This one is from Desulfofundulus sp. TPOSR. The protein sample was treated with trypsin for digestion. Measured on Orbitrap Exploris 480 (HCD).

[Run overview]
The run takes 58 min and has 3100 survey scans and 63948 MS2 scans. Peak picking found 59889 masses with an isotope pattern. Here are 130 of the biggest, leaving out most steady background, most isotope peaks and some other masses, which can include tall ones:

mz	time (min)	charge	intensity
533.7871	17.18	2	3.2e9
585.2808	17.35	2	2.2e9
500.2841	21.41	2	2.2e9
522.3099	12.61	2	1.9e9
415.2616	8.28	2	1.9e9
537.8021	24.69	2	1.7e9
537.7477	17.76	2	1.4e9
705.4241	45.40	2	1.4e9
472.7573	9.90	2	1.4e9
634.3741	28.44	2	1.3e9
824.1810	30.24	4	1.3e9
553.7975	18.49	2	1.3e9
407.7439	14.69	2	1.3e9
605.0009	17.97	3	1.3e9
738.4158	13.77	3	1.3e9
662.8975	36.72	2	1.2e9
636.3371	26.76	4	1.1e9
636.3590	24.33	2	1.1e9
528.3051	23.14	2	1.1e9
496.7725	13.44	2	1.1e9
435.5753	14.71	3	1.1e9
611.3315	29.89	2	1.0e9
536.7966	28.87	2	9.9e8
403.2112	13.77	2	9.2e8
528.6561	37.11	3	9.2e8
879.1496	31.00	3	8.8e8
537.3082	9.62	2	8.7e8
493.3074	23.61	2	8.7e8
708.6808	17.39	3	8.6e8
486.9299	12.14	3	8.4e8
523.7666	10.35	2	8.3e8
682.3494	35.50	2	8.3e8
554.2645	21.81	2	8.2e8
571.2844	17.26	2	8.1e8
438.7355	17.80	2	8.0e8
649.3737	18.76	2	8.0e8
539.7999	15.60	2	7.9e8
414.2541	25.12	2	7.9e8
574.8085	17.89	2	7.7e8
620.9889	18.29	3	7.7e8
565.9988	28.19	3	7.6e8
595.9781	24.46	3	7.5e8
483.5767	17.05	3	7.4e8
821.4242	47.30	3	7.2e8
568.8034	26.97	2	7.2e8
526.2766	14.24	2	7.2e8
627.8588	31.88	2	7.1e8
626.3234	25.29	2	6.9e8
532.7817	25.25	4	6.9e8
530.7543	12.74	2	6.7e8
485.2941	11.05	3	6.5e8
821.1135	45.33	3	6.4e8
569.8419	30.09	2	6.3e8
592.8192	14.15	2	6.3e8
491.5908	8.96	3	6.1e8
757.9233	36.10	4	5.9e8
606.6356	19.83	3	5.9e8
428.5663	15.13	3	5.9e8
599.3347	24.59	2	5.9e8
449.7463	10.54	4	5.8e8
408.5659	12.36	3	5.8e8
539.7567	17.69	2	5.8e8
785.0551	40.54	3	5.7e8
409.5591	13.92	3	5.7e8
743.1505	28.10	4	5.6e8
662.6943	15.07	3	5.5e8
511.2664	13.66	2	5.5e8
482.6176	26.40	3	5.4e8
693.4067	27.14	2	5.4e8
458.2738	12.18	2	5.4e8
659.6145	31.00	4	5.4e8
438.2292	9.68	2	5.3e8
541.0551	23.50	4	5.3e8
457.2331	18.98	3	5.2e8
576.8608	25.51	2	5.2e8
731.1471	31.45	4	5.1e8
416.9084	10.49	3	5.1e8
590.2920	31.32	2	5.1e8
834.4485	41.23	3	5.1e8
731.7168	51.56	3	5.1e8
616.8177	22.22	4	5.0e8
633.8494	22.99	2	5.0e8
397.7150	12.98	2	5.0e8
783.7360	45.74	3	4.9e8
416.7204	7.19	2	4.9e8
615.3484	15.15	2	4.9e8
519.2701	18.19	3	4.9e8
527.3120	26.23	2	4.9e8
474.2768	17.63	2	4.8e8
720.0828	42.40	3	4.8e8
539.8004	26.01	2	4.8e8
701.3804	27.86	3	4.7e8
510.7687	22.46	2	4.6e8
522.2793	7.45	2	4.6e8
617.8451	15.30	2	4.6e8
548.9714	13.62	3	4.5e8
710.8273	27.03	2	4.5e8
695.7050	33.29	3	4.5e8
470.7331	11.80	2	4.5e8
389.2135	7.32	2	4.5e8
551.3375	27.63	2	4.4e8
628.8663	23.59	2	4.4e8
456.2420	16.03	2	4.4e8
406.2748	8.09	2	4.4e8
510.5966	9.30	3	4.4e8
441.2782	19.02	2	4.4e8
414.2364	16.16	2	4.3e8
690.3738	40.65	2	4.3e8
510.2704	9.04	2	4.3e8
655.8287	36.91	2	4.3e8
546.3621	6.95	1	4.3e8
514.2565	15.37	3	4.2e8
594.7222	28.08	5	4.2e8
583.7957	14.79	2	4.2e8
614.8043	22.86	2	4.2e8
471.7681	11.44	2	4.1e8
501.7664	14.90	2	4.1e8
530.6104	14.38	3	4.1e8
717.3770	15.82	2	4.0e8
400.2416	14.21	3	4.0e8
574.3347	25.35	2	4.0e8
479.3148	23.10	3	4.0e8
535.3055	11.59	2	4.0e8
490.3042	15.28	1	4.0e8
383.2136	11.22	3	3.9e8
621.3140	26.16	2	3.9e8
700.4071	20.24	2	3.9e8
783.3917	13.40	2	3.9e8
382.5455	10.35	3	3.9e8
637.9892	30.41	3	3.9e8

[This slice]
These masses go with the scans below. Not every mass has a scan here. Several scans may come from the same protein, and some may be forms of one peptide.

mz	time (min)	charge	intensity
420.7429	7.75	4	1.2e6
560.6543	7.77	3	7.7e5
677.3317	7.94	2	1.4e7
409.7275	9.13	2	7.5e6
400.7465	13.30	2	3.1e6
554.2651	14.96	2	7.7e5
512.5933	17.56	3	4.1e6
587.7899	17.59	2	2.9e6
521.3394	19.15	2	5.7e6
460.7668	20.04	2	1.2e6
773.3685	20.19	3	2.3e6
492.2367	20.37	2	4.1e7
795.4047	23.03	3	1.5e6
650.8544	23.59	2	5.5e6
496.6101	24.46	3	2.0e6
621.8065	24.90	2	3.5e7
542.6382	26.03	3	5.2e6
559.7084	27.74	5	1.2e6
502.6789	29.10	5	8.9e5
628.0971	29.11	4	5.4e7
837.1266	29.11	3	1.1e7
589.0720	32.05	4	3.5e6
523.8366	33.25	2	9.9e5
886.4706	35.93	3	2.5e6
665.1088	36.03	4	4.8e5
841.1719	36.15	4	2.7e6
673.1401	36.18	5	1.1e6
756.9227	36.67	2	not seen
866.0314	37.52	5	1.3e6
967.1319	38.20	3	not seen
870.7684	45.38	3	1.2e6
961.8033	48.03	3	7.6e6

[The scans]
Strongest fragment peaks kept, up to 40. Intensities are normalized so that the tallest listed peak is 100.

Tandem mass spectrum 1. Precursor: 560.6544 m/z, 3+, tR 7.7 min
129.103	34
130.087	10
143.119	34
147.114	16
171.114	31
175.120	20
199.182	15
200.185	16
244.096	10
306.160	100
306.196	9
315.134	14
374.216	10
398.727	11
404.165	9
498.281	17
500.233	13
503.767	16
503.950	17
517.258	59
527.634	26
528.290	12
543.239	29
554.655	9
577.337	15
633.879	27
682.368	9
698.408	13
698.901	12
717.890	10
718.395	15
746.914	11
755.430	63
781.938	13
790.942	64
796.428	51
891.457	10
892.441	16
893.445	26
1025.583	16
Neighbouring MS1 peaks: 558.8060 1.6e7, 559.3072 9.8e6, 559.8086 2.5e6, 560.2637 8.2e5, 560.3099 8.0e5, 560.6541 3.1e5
Top candidate: VANELKTKPTQHSVK
Estimated confidence: confident
Marked peaks:
- 129.10: y_1-H2O
- 130.09: y_1-NH3
- 143.12: a_2
- 147.11: y_1
- 171.11: b_2
- 244.10: internal NE
- 315.13: internal ANE
- 398.73: y_7 2+
- 527.63: y_14 3+
- 554.66: precursor-H2O 3+
- 577.34: y_10 2+
- 633.88: y_11 2+
- 682.37: y_6-NH3
- 698.41: y_12 2+
- 717.89: b_13 2+
- 718.40: b_13 2+ 13C
- 746.91: y_13-NH3 2+
- 755.43: y_13 2+
- 781.94: y_14-H2O 2+
- 790.94: y_14 2+
- 796.43: y_7
- 1025.58: y_9

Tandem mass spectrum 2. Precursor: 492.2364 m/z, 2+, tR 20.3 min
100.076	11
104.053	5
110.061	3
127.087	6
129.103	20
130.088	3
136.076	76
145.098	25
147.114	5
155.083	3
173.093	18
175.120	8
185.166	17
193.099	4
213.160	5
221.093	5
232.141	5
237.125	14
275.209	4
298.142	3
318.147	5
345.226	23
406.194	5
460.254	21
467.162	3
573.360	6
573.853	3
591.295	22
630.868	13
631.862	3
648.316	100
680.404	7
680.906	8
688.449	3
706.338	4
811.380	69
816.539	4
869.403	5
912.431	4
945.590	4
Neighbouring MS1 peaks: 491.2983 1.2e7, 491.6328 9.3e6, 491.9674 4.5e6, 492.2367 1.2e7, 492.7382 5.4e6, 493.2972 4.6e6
Top candidate: ATYGMDIGR
Estimated confidence: confident
Marked peaks:
- 104.05: immonium M
- 136.08: immonium Y
- 145.10: a_2
- 155.08: b_2-H2O
- 173.09: b_2
- 175.12: y_1
- 193.10: internal YG-CO
- 221.09: internal YG
- 232.14: y_2
- 318.15: b_3-H2O
- 345.23: y_3
- 406.19: y_7 2+
- 460.25: y_4
- 467.16: internal YGMD
- 591.30: y_5
- 648.32: y_6
- 811.38: y_7
- 912.43: y_8

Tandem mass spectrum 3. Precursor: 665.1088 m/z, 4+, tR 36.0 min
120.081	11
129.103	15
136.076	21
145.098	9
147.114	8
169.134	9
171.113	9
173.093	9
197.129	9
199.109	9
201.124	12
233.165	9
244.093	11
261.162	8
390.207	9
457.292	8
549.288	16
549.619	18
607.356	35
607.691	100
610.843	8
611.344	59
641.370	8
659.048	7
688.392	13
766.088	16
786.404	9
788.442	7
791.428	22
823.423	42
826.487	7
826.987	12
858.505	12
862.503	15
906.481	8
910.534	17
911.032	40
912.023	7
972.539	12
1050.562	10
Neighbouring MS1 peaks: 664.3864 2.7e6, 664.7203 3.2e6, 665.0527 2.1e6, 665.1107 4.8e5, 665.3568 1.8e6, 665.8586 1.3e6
Top candidate: TPYPVIDLLPEQKELDRLGGTM[Oxidation]R
Estimated confidence: tentative
Marked peaks:
- 136.08: immonium Y
- 171.11: a_2
- 199.11: b_2
- 549.29: y_14 3+
- 549.62: y_14 3+ 13C
- 766.09: y_20 3+
- 786.40: b_7
- 791.43: y_14-CH4SO 2+
- 823.42: y_14 2+
- 1050.56: y_18 2+

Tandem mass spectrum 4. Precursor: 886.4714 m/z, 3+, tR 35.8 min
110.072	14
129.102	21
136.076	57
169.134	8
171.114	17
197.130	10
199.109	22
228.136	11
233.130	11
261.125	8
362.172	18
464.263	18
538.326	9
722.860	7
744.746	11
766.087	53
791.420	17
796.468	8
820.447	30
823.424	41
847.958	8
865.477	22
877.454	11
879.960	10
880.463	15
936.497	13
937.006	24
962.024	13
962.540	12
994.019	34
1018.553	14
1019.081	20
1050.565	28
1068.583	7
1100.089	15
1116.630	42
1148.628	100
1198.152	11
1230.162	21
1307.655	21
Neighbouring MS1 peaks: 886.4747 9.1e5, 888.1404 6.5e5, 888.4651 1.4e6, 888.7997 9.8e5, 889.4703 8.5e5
Top candidate: TPYPVIDLLPEQKELDRLGGTM[Oxidation]R
Estimated confidence: fairly confident
Marked peaks:
- 136.08: immonium Y
- 169.13: internal PV-CO
- 171.11: a_2
- 197.13: internal PV
- 199.11: b_2
- 228.14: internal LGG
- 233.13: internal PY-CO
- 261.13: internal PY
- 362.17: b_3
- 538.33: internal PVIDL
- 766.09: y_20 3+
- 791.42: y_14-CH4SO 2+
- 823.42: y_14 2+
- 879.96: y_15 2+
- 880.46: precursor-H2O 3+
- 936.50: y_16 2+
- 937.01: y_16 2+ 13C
- 962.02: y_17-CH4SO 2+
- 994.02: y_17 2+
- 1050.57: y_18 2+
- 1100.09: y_19 2+
- 1116.63: y_20-CH4SO 2+
- 1148.63: y_20 2+
- 1198.15: y_21-CH4SO 2+
- 1230.16: y_21 2+

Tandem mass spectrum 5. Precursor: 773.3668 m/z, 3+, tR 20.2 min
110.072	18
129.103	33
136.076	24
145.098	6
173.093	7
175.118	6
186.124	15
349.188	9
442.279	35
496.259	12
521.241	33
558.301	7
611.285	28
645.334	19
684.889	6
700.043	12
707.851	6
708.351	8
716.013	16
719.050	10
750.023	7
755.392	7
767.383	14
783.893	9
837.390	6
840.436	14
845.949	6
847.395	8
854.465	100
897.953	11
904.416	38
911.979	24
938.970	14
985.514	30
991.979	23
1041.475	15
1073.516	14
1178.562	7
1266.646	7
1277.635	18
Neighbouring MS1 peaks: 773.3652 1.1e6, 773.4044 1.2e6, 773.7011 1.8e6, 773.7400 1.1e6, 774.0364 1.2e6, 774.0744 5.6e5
Against scan 2, the neutral mass is about 1334.62 Da heavier. The peaks in common include scan 2's b_2 and y_1. Moved by the same mass, divided by the ion's charge: scan 2's y_7 2+ to 1073.52 (y_21 2+ here).
Top candidate: ATYGMDIGRNVVHGSDSPASAGR
Estimated confidence: fairly confident
Marked peaks:
- 110.07: immonium H
- 136.08: immonium Y
- 145.10: a_2
- 173.09: b_2
- 175.12: y_1
- 521.24: y_11 2+
- 558.30: y_6
- 645.33: y_7
- 707.85: b_13 2+
- 708.35: b_13 2+ 13C
- 716.01: y_21 3+
- 783.89: y_16 2+
- 837.39: b_16 2+
- 840.44: y_17 2+
- 847.40: y_9
- 897.95: y_18 2+
- 904.42: y_10
- 991.98: y_20 2+
- 1041.48: y_11
- 1073.52: y_21 2+
- 1178.56: b_11
- 1277.64: b_12

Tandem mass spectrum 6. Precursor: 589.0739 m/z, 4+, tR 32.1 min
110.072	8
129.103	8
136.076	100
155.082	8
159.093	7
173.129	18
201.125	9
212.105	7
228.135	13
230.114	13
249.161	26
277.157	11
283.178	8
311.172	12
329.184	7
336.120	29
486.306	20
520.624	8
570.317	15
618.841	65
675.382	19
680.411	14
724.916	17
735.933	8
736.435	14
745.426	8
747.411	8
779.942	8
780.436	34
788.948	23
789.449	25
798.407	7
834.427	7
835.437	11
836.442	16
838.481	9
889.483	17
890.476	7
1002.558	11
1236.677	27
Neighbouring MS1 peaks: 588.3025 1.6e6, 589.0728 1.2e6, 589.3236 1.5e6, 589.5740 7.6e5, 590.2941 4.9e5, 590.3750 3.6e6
Top candidate: GDYLGATVQVIPHITNEIKER
Estimated confidence: fairly confident
Marked peaks:
- 110.07: immonium H
- 136.08: immonium Y
- 173.13: internal TV-CO
- 201.13: internal TV
- 212.11: internal GAT-H2O
- 228.14: internal VQ
- 230.11: internal GAT
- 249.16: internal YL-CO
- 277.16: internal YL
- 329.18: y_5-NH3 2+
- 336.12: b_3
- 570.32: y_9 2+
- 618.84: y_10 2+
- 675.38: y_11 2+
- 724.92: y_12 2+
- 779.94: y_13-H2O 2+
- 780.44: y_13-NH3 2+
- 788.95: y_13 2+
- 789.45: y_13 2+ 13C
- 838.48: y_14 2+
- 889.48: y_7
- 1002.56: y_8
- 1236.68: y_10

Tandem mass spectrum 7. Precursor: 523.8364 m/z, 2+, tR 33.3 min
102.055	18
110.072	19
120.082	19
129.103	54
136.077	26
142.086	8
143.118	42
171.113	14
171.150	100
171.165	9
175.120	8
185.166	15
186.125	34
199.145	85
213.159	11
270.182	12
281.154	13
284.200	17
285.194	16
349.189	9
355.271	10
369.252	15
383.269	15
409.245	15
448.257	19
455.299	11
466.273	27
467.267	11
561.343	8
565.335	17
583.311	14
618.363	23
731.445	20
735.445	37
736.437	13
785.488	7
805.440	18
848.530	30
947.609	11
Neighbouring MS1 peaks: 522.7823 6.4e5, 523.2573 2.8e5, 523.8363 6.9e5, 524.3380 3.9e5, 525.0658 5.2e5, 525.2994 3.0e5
Top candidate: VVIGLVGKYV
Estimated confidence: confident
Marked peaks:
- 136.08: immonium Y
- 143.12: internal IG-CO
- 171.11: internal IG
- 171.15: a_2
- 185.17: internal VI-CO
- 186.13: internal GK
- 199.15: b_2
- 213.16: internal VI
- 270.18: internal VIG
- 281.15: y_2
- 284.20: internal IGL
- 285.19: internal VGK
- 349.19: internal GKY
- 369.25: b_4
- 383.27: internal VIGL
- 409.25: y_3
- 448.26: y_4-H2O
- 466.27: y_4
- 565.34: y_5
- 735.45: y_7
- 848.53: y_8
- 947.61: y_9

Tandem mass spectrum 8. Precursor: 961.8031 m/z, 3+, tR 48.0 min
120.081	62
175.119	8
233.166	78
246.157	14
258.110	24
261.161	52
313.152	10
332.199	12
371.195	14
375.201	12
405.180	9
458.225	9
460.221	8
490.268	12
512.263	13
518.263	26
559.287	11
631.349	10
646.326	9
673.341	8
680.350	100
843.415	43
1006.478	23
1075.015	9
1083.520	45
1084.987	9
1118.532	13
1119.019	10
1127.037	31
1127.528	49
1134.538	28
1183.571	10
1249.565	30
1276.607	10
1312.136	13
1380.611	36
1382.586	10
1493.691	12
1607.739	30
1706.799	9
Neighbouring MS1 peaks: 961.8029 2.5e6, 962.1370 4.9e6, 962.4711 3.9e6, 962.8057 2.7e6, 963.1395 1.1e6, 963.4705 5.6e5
Top candidate: FLAGEISPNTFVNIMDQYYPAHEAR
Estimated confidence: confident
Marked peaks:
- 120.08: immonium F
- 175.12: y_1
- 233.17: a_2
- 246.16: y_2
- 258.11: internal AGE
- 261.16: b_2
- 313.15: internal PNT
- 332.20: b_3
- 371.20: internal LAGE
- 375.20: y_3
- 460.22: internal PNTF
- 490.27: a_5
- 512.26: y_4
- 518.26: b_5
- 559.29: internal PNTFV
- 631.35: b_6
- 680.35: y_6
- 843.42: y_7
- 1006.48: y_8
- 1083.52: y_18 2+
- 1127.04: y_19 2+
- 1127.53: y_19 2+ 13C
- 1134.54: y_9
- 1183.57: y_20 2+
- 1249.57: y_10
- 1276.61: y_22 2+
- 1380.61: y_11
- 1493.69: y_12
- 1607.74: y_13
- 1706.80: y_14

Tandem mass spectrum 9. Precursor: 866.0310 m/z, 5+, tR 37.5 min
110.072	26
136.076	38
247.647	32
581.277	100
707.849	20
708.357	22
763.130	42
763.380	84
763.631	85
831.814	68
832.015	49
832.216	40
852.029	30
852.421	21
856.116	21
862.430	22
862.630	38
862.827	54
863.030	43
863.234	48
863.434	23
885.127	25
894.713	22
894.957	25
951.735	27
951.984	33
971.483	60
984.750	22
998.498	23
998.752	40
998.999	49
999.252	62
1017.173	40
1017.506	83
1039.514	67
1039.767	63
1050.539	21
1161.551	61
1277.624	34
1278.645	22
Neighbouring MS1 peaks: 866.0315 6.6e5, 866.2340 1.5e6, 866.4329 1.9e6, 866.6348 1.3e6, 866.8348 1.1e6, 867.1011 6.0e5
Top candidate: ATYGMDIGRNVVHGSDSPASAGREINLFFSPEELVDYRR
Estimated confidence: tentative
Marked peaks:
- 110.07: immonium H
- 136.08: immonium Y
- 247.65: y_3 2+
- 581.28: b_11-NH3 2+
- 707.85: b_13 2+
- 708.36: b_13 2+ 13C
- 856.12: y_22 3+
- 862.43: precursor-H2O 5+
- 862.63: precursor-NH3 5+
- 862.83: precursor-NH3 5+ 13C
- 863.03: precursor-NH3 5+ 13C2
- 863.23: precursor-NH3 5+ 13C3
- 885.13: y_23 3+
- 971.48: y_26 3+
- 1017.17: y_27 3+
- 1017.51: y_27 3+ 13C
- 1161.55: b_11-NH3
- 1277.62: b_12

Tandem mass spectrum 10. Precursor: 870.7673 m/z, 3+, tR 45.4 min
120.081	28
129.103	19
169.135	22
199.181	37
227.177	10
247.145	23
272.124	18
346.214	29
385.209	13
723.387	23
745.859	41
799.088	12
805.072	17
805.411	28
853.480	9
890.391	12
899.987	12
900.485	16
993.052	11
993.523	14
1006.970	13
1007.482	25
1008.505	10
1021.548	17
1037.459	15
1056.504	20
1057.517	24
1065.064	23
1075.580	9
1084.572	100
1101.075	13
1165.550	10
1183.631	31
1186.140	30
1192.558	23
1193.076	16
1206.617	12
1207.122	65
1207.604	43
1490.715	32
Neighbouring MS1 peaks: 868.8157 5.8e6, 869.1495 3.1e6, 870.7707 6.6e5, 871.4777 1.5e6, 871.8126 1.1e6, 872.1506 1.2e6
Top candidate: LLDGVVDIYMPDIKFGDDEIGER via the M+1 peak
Estimated confidence: fairly confident
Marked peaks:
- 120.08: immonium F
- 199.18: a_2
- 227.18: b_2
- 272.12: internal DGV
- 385.21: internal LDGV
- 745.86: y_13 2+
- 890.39: y_8
- 1006.97: y_17 2+
- 1037.46: y_9
- 1056.50: y_18 2+
- 1165.55: y_10
- 1490.72: y_13

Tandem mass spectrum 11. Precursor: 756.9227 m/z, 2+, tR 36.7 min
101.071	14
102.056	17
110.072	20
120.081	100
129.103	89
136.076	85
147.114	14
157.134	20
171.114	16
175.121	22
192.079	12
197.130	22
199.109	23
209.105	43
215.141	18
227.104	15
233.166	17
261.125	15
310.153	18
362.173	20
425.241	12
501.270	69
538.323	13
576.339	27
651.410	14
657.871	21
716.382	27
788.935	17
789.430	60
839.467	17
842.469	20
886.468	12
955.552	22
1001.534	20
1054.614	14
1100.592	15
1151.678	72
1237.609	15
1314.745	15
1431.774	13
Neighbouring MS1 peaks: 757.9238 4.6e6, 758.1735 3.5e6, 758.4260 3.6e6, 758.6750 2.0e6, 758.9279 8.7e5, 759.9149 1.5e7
Relative to scan 4, this peptide measures about 1144.56 Da lighter. Recurring here: scan 4's b_2 and b_3. Moved by the same mass, divided by the ion's charge: that scan's y_20 2+ to 576.34 (y_10 2+ here), y_21 2+ to 657.87 (y_11 2+ here).
Top candidate: TPYPVIDLLPEQK
Estimated confidence: confident
Marked peaks:
- 101.07: immonium Q
- 102.06: immonium E
- 129.10: y_1-H2O
- 136.08: immonium Y
- 147.11: y_1
- 171.11: a_2
- 199.11: b_2
- 362.17: b_3
- 425.24: internal PVID
- 501.27: y_4
- 576.34: y_10 2+
- 651.41: internal PVIDLL
- 657.87: y_11 2+
- 842.47: y_7
- 955.55: y_8
- 1054.61: y_9
- 1151.68: y_10
- 1314.75: y_11

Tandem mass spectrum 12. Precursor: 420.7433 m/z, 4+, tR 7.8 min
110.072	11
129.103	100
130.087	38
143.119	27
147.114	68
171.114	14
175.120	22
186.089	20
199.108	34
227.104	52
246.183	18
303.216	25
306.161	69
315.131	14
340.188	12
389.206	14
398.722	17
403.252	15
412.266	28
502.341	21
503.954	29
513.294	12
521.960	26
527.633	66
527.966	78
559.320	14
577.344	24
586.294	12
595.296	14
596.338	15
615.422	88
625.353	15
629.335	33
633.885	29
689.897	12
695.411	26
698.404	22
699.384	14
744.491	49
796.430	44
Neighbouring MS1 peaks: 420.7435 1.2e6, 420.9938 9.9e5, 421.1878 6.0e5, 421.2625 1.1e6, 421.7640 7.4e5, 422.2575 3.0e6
The same neutral mass as scan 1, at another charge and at about the same time. Recurring here: scan 1's b_2, y_1, y_7, y_7 2+, y_10 2+, y_11 2+, y_12 2+ and y_14 3+.
Top candidate: VANELKTKPTQHSVK
Estimated confidence: confident
Marked peaks:
- 110.07: immonium H
- 129.10: y_1-H2O
- 130.09: y_1-NH3
- 143.12: a_2
- 147.11: y_1
- 171.11: b_2
- 246.18: y_2
- 315.13: internal ANE
- 398.72: y_7 2+
- 503.95: y_13 3+
- 513.29: y_9 2+
- 527.63: y_14 3+
- 527.97: y_14 3+ 13C
- 577.34: y_10 2+
- 633.89: y_11 2+
- 689.90: y_12-NH3 2+
- 698.40: y_12 2+
- 699.38: y_6
- 796.43: y_7

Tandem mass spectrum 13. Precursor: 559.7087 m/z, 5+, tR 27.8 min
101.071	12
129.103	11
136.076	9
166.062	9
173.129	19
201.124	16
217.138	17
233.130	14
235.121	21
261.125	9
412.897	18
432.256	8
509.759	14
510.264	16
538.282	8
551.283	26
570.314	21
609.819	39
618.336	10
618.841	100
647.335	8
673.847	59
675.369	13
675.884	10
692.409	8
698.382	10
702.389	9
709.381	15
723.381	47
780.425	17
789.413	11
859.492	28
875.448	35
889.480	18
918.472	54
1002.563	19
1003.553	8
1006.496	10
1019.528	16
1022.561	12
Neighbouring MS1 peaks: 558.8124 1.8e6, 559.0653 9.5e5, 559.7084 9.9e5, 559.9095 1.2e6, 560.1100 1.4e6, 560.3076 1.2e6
Against scan 6, the neutral mass is about 441.24 Da heavier. The peaks in common include scan 6's y_7, y_8, y_9 2+ and y_10 2+.
Top candidate: ERRGDYLGATVQVIPHITNEIKER
Estimated confidence: fairly confident
Marked peaks:
- 101.07: immonium Q
- 136.08: immonium Y
- 173.13: internal TV-CO
- 201.12: internal TV
- 235.12: internal PH
- 412.90: y_10 3+
- 432.26: y_3
- 509.76: b_9 2+
- 510.26: b_9 2+ 13C
- 551.28: b_10-H2O 2+
- 570.31: y_9 2+
- 609.82: b_11 2+
- 618.84: y_10 2+
- 673.85: b_12 2+
- 723.38: b_13 2+
- 889.48: y_7
- 1002.56: y_8

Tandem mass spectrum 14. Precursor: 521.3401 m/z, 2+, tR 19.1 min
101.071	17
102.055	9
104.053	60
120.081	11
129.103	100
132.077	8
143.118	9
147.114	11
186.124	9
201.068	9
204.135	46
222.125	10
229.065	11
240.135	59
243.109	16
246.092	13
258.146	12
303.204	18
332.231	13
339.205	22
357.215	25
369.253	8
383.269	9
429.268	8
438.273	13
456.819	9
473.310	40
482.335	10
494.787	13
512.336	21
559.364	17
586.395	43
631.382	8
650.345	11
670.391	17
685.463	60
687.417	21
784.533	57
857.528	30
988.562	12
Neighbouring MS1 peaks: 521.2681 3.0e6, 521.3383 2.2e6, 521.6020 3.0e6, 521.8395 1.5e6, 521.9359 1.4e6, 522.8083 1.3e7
Top candidate: EKVVIGLVGK
Estimated confidence: confident
Marked peaks:
- 102.06: a_1
- 129.10: y_1-H2O
- 147.11: y_1
- 186.12: y_2-H2O
- 204.14: y_2
- 240.14: b_2-H2O
- 258.15: b_2
- 303.20: y_3
- 339.21: b_3-H2O
- 357.22: b_3
- 369.25: internal VVIG
- 383.27: internal VIGL
- 438.27: b_4-H2O
- 456.82: y_9 2+
- 473.31: y_5
- 512.34: precursor-H2O 2+
- 586.40: y_6
- 685.46: y_7
- 784.53: y_8
Another precursor seems to contribute: MNQAEMGIQNLKGK/3 at m/z 521.27, with b_2 246.09, y_3 332.23, y_6 687.42, y_8 857.53, y_9 988.56

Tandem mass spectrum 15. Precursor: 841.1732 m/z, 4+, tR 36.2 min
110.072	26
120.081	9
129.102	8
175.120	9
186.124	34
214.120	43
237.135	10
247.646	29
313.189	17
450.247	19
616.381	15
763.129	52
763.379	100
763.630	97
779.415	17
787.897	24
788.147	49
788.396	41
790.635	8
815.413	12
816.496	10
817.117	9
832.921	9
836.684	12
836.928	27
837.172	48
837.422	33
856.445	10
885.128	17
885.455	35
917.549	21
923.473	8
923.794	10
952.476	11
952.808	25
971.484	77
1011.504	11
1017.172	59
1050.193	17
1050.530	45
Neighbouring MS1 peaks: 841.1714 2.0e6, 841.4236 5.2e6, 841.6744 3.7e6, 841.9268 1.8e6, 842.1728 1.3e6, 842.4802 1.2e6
Top candidate: NVVHGSDSPASAGREINLFFSPEELVDYRR
Estimated confidence: fairly confident
Marked peaks:
- 110.07: immonium H
- 120.08: immonium F
- 175.12: y_1
- 186.12: a_2
- 214.12: b_2
- 247.65: y_3 2+
- 313.19: b_3
- 450.25: b_4
- 763.13: y_27 4+
- 763.38: y_27 4+ 13C
- 763.63: y_27 4+ 13C2
- 787.90: y_28 4+
- 788.15: y_28 4+ 13C
- 788.40: y_28 4+ 13C2
- 885.13: y_23 3+
- 885.46: y_23 3+ 13C
- 923.47: y_24 3+
- 952.48: y_25 3+
- 952.81: y_25 3+ 13C
- 971.48: y_26 3+
- 1017.17: y_27 3+
- 1050.19: y_28 3+
- 1050.53: y_28 3+ 13C

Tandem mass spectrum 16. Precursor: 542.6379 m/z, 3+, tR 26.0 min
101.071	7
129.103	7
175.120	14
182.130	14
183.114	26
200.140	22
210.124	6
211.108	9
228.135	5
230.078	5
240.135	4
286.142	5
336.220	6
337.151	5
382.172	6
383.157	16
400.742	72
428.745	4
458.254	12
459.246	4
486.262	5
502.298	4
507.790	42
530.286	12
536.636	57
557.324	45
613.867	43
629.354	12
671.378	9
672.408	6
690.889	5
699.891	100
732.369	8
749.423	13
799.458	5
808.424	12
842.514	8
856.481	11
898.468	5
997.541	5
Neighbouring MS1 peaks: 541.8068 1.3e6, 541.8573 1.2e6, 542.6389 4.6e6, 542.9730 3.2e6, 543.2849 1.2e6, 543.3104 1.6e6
Top candidate: QVGDLVVDERGIAVR
Estimated confidence: confident
Marked peaks:
- 101.07: a_1
- 175.12: y_1
- 200.14: a_2
- 210.12: b_2-H2O
- 211.11: b_2-NH3
- 228.14: b_2
- 286.14: internal GDL
- 336.22: y_6 2+
- 382.17: b_4-H2O
- 383.16: b_4-NH3
- 400.74: y_7 2+
- 458.25: y_8 2+
- 507.79: y_9 2+
- 536.64: precursor-H2O 3+
- 557.32: y_10 2+
- 613.87: y_11 2+
- 671.38: y_12 2+
- 690.89: y_13-H2O 2+
- 699.89: y_13 2+
- 749.42: y_14 2+
- 808.42: b_8-H2O
- 997.54: y_9-NH3

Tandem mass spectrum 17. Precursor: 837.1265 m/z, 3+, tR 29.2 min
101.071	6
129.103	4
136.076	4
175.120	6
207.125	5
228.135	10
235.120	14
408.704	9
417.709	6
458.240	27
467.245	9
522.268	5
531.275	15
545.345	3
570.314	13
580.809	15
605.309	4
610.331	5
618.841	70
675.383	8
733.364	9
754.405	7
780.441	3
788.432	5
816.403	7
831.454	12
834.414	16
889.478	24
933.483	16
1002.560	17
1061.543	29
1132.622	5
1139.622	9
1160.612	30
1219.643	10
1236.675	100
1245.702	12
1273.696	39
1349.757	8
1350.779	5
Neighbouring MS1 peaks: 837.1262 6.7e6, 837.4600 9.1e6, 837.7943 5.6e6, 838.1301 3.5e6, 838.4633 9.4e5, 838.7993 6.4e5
Compared with scan 6, the neutral mass is about 156.09 Da heavier. The peaks in common include scan 6's y_7, y_8, y_9 2+, y_10, y_10 2+ and y_11 2+.
Top candidate: RGDYLGATVQVIPHITNEIKER
Estimated confidence: confident
Marked peaks:
- 101.07: immonium Q
- 136.08: immonium Y
- 175.12: y_1
- 207.13: internal PH-CO
- 228.14: internal VQ
- 235.12: internal PH
- 408.70: b_8-H2O 2+
- 417.71: b_8 2+
- 458.24: b_9-H2O 2+
- 467.25: b_9 2+
- 522.27: b_10-H2O 2+
- 531.28: b_10 2+
- 545.35: y_4
- 570.31: y_9 2+
- 580.81: b_11 2+
- 605.31: b_5
- 610.33: y_10-NH3 2+
- 618.84: y_10 2+
- 675.38: y_11 2+
- 733.36: b_7
- 754.41: b_14 2+
- 780.44: y_13-NH3 2+
- 788.43: y_6
- 816.40: b_8-H2O
- 831.45: precursor-NH3 3+
- 834.41: b_8
- 889.48: y_7
- 933.48: b_9
- 1002.56: y_8
- 1061.54: b_10
- 1132.62: a_11
- 1139.62: y_9
- 1160.61: b_11
- 1219.64: y_10-NH3
- 1236.68: y_10
- 1245.70: a_12
- 1273.70: b_12
- 1349.76: y_11

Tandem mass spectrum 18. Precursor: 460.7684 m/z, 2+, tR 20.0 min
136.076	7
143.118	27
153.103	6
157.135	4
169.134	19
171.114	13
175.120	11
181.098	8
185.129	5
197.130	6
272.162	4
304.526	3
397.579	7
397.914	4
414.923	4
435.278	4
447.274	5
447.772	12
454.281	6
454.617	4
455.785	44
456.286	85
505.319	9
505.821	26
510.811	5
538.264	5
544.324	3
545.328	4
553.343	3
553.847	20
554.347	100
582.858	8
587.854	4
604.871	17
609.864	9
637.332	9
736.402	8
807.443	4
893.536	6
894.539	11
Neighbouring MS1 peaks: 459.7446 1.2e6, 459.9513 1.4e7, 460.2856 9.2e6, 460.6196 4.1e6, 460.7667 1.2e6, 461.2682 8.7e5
Top candidate: LAVVEYAR
Estimated confidence: fairly confident
Marked peaks:
- 136.08: immonium Y
- 157.14: a_2
- 175.12: y_1
- 185.13: b_2
- 538.26: y_4
- 637.33: y_5
- 736.40: y_6
- 807.44: y_7

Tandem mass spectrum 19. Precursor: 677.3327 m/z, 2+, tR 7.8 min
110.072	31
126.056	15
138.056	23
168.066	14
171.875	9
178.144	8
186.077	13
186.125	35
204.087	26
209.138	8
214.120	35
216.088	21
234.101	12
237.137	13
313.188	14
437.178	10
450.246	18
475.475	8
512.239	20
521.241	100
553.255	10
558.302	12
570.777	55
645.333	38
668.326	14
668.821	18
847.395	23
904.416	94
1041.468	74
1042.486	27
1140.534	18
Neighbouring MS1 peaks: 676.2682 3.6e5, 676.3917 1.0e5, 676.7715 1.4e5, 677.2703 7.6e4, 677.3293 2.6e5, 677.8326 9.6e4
Against scan 5, this peptide measures about 964.43 Da lighter. The peaks in common include that scan's y_6, y_7, y_9, y_10, y_11 and y_11 2+.
Top candidate: NVVHGSDSPASAGR
Estimated confidence: fairly confident
Marked peaks:
- 110.07: immonium H
- 186.13: a_2
- 209.14: internal VH-CO
- 214.12: b_2
- 237.14: internal VH
- 313.19: b_3
- 450.25: b_4
- 512.24: y_11-H2O 2+
- 521.24: y_11 2+
- 553.26: b_12-NH3 2+
- 558.30: y_6
- 570.78: y_12 2+
- 645.33: y_7
- 668.33: precursor-H2O 2+
- 668.82: precursor-NH3 2+
- 847.40: y_9
- 904.42: y_10
- 1041.47: y_11
- 1140.53: y_12

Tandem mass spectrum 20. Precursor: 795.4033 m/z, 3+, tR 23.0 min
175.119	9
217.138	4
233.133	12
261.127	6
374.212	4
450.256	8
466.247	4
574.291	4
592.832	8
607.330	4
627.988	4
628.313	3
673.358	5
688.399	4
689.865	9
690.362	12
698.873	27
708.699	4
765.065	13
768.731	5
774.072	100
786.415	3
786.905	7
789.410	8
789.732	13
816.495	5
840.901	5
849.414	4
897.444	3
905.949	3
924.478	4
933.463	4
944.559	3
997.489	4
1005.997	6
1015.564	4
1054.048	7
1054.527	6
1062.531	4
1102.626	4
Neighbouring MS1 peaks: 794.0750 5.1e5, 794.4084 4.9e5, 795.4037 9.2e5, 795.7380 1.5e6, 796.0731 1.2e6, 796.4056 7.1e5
Top candidate: M[Oxidation]ILEAIGEDPDREGLRETPAR
Estimated confidence: fairly confident
Marked peaks:
- 175.12: y_1
- 233.13: a_2
- 261.13: b_2
- 374.21: b_3
- 450.26: y_8 2+
- 574.29: b_5
- 592.83: y_10 2+
- 689.87: y_12-H2O 2+
- 690.36: y_12-NH3 2+
- 698.87: y_12 2+
- 708.70: y_19 3+
- 774.07: precursor-CH4SO 3+
- 789.73: precursor-NH3 3+
- 840.90: y_15-NH3 2+
- 849.41: y_15 2+
- 897.44: b_16-H2O 2+
- 905.95: y_16 2+
- 997.49: y_18-NH3 2+
- 1006.00: y_18 2+
- 1062.53: y_19 2+

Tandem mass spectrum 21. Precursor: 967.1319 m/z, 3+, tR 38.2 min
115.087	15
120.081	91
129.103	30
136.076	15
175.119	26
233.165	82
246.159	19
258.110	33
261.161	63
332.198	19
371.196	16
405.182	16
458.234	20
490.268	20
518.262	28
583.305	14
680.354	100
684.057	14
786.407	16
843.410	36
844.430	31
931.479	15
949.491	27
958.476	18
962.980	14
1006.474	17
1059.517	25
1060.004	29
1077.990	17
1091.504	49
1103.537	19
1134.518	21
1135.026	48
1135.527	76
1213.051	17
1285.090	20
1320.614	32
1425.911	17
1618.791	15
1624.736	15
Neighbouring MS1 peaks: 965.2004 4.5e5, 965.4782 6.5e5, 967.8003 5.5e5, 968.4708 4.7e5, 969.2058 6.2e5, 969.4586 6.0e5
Compared with scan 8, the neutral mass is about 15.99 Da heavier. Shared peaks include scan 8's b_3, b_5, y_1, y_2, y_6, y_7, y_8 and y_9. Moved by the same mass, divided by the ion's charge: scan 8's y_18 2+ to 1091.50, y_19 2+ to 1135.03.
Top candidate: FLAGEISPNTFVNIM[Oxidation]DQYYPAHEAR
Estimated confidence: confident
Marked peaks:
- 120.08: immonium F
- 136.08: immonium Y
- 175.12: y_1
- 233.17: a_2
- 246.16: y_2
- 258.11: internal AGE
- 261.16: b_2
- 332.20: b_3
- 371.20: internal LAGE
- 490.27: a_5
- 518.26: b_5
- 583.31: y_5
- 680.35: y_6
- 843.41: y_7
- 1006.47: y_8
- 1091.50: y_18 2+
- 1134.52: y_9
- 1135.03: y_19 2+
- 1135.53: y_19 2+ 13C

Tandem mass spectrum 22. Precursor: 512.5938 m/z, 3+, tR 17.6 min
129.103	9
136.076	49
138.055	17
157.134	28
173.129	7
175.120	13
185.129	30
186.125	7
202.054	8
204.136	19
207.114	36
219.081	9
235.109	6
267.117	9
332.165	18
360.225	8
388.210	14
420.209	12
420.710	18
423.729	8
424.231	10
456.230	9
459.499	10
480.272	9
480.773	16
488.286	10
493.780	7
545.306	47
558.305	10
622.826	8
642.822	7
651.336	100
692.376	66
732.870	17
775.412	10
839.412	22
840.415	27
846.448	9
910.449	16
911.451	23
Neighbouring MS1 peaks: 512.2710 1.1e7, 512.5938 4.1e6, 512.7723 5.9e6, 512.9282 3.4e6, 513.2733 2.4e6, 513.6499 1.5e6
Top candidate: AYGEEIIYERHR
Estimated confidence: confident
Marked peaks:
- 136.08: immonium Y
- 175.12: y_1
- 207.11: a_2
- 235.11: b_2
- 493.78: y_7 2+
- 558.31: y_8 2+
- 622.83: y_9 2+
- 642.82: y_10-NH3 2+
- 651.34: y_10 2+
- 732.87: y_11 2+
Another precursor seems to contribute: IAM[Oxidation]FGGAGVGK/2 at m/z 512.27, with b_2 185.13, y_2 204.14, b_3 332.17, y_4 360.23, y_6 488.29, y_7 545.31, y_8 692.38, y_9 839.41, y_10 910.45

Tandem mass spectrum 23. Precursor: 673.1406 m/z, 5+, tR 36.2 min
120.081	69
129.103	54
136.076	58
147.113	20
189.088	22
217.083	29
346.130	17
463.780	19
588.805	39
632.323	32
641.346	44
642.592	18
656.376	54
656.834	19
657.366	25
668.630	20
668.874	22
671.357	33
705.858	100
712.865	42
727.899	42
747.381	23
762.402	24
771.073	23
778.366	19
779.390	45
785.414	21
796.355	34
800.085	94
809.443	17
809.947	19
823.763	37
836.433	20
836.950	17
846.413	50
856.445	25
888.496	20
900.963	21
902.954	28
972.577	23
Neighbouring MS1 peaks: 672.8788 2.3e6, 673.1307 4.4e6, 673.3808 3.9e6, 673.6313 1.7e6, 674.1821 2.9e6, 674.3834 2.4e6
Top candidate: NVVHGSDSPASAGREINLFFSPEELVDYRR
Estimated confidence: fairly confident
Marked peaks:
- 120.08: immonium F
- 136.08: immonium Y
- 588.81: y_9 2+
- 632.32: y_10 2+
- 705.86: y_11 2+
- 747.38: y_18 3+
- 771.07: y_19 3+
- 779.39: y_12 2+
- 796.36: b_8
- 800.09: y_20 3+
- 823.76: y_21 3+
- 846.41: b_17 2+
- 902.95: b_18 2+

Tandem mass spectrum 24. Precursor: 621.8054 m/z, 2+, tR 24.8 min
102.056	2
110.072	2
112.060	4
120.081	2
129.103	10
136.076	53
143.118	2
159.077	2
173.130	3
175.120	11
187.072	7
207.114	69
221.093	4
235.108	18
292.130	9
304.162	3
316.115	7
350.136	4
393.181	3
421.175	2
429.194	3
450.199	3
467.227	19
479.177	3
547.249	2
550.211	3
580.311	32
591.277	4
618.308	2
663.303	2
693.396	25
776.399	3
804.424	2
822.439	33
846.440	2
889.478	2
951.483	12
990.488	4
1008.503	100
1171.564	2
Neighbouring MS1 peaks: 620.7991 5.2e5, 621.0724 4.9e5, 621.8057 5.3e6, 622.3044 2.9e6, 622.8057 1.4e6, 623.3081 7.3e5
Top candidate: AYGEEIIYER
Estimated confidence: confident
Marked peaks:
- 102.06: immonium E
- 136.08: immonium Y
- 159.08: internal GE-CO
- 175.12: y_1
- 187.07: internal GE
- 207.11: a_2
- 221.09: internal YG
- 235.11: b_2
- 292.13: b_3
- 304.16: y_2
- 316.12: internal GEE
- 350.14: internal YGE
- 393.18: a_4
- 421.18: b_4
- 450.20: y_3-NH3
- 467.23: y_3
- 479.18: internal YGEE
- 580.31: y_4
- 663.30: b_6
- 693.40: y_5
- 804.42: y_6-H2O
- 822.44: y_6
- 951.48: y_7
- 990.49: y_8-H2O
- 1008.50: y_8
- 1171.56: y_9

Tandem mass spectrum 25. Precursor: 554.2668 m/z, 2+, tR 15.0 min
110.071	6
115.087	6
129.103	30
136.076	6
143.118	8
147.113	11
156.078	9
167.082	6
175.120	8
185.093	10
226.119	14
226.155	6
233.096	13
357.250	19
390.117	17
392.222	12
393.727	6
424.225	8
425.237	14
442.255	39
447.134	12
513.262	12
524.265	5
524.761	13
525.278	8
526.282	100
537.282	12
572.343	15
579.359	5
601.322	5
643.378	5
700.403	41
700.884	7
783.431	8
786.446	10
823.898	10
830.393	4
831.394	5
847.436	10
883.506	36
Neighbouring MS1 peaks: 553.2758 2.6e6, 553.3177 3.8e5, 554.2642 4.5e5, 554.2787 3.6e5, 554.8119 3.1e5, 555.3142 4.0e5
Top candidate: EMM[Oxidation]GATNPLK
Estimated confidence: confident
Marked peaks:
- 129.10: y_1-H2O
- 147.11: y_1
- 233.10: a_2
- 357.25: y_3
- 390.12: b_3-H2O
- 392.22: y_8-CH4SO 2+
- 424.23: y_8 2+
- 447.13: b_4-H2O
- 572.34: y_5
- 643.38: y_6
- 700.40: y_7
- 847.44: y_8

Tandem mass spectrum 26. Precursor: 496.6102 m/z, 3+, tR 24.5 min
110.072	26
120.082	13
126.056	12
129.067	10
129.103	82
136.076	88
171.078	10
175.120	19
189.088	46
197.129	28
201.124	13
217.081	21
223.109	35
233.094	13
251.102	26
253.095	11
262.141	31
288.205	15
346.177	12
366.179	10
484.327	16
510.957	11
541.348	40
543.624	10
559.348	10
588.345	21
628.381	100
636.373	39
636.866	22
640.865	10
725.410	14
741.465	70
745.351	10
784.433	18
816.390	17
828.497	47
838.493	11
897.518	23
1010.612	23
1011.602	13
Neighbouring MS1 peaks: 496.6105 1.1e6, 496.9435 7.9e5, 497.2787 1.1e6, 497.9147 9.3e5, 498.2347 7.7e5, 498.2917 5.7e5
Top candidate: SEATRAEALALIKD
Estimated confidence: fairly confident
Marked peaks:
- 189.09: a_2
- 217.08: b_2
- 262.14: y_2
- 559.35: y_5
- 636.37: y_12 2+
- 745.35: b_7
- 816.39: b_8

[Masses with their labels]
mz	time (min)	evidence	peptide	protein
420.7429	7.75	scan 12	VANELKTKPTQHSVK	pyrG
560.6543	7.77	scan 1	VANELKTKPTQHSVK	pyrG
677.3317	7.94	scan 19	NVVHGSDSPASAGR	ndk
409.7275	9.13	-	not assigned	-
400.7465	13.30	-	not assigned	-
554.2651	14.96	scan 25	EMM[Oxidation]GATNPLK	ndk
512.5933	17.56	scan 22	AYGEEIIYERHR	pyrG
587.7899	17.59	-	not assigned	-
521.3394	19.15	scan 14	EKVVIGLVGK	pyrG
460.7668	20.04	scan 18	LAVVEYAR	pyrG
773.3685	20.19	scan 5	ATYGMDIGRNVVHGSDSPASAGR	ndk
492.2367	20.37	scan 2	ATYGMDIGR	ndk
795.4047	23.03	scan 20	M[Oxidation]ILEAIGEDPDREGLRETPAR	folE
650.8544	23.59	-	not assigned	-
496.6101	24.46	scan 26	SEATRAEALALIKD	folE
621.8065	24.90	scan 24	AYGEEIIYER	pyrG
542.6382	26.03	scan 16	QVGDLVVDERGIAVR	Putative pyruvate formate lyase activating enzyme (A0A1M6IJB3)
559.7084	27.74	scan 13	ERRGDYLGATVQVIPHITNEIKER	pyrG
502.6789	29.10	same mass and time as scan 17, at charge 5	RGDYLGATVQVIPHITNEIKER	pyrG
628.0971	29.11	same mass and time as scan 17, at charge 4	RGDYLGATVQVIPHITNEIKER	pyrG
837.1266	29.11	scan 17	RGDYLGATVQVIPHITNEIKER	pyrG
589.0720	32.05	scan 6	GDYLGATVQVIPHITNEIKER	pyrG
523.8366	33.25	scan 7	VVIGLVGKYV	pyrG
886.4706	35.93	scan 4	TPYPVIDLLPEQKELDRLGGTM[Oxidation]R	pyrG
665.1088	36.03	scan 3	TPYPVIDLLPEQKELDRLGGTM[Oxidation]R (uncertain)	pyrG, if the peptide is right
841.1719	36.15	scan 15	NVVHGSDSPASAGREINLFFSPEELVDYRR	ndk
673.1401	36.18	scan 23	NVVHGSDSPASAGREINLFFSPEELVDYRR	ndk
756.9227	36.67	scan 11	TPYPVIDLLPEQK	pyrG
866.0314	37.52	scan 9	ATYGMDIGRNVVHGSDSPASAGREINLFFSPEELVDYRR (uncertain)	ndk, if the peptide is right
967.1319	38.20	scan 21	FLAGEISPNTFVNIM[Oxidation]DQYYPAHEAR	Putative pyruvate formate lyase activating enzyme (A0A1M6IJB3)
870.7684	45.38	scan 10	LLDGVVDIYMPDIKFGDDEIGER via the M+1 peak	Putative pyruvate formate lyase activating enzyme (A0A1M6IJB3)
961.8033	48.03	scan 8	FLAGEISPNTFVNIMDQYYPAHEAR	Putative pyruvate formate lyase activating enzyme (A0A1M6IJB3)

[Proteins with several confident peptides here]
- Scans 1, 4, 6, 7, 11, 12, 13, 14, 17, 18, 22 and 24: 11 peptides of CTP synthase (pyrG, A0A1M6KBS1, Desulfofundulus thermosubterraneus). These scans cover residues 102-125, 183-197, 289-300, 386-393, 410-432 and 449-460 of its 536 residues. Scan 3 may belong here too.
- Scans 2, 5, 15, 19, 23 and 25: 5 peptides of Nucleoside diphosphate kinase (ndk, A0A1M6DXY8, Desulfofundulus thermosubterraneus). These scans cover residues 86-95 and 103-141 of its 149 residues. Scan 9 may belong here too.
- Scans 8, 10, 16 and 21: 3 peptides of Putative pyruvate formate lyase activating enzyme (SAMN02745219_02347, A0A1M6IJB3, Desulfofundulus thermosubterraneus). These scans cover residues 163-185, 206-220 and 242-266 of its 297 residues.
- Scans 20 and 26: 2 peptides of GTP cyclohydrolase 1 (folE, A0A1M6DG92, Desulfofundulus thermosubterraneus). These scans cover residues 13-33 and 173-186 of its 186 residues.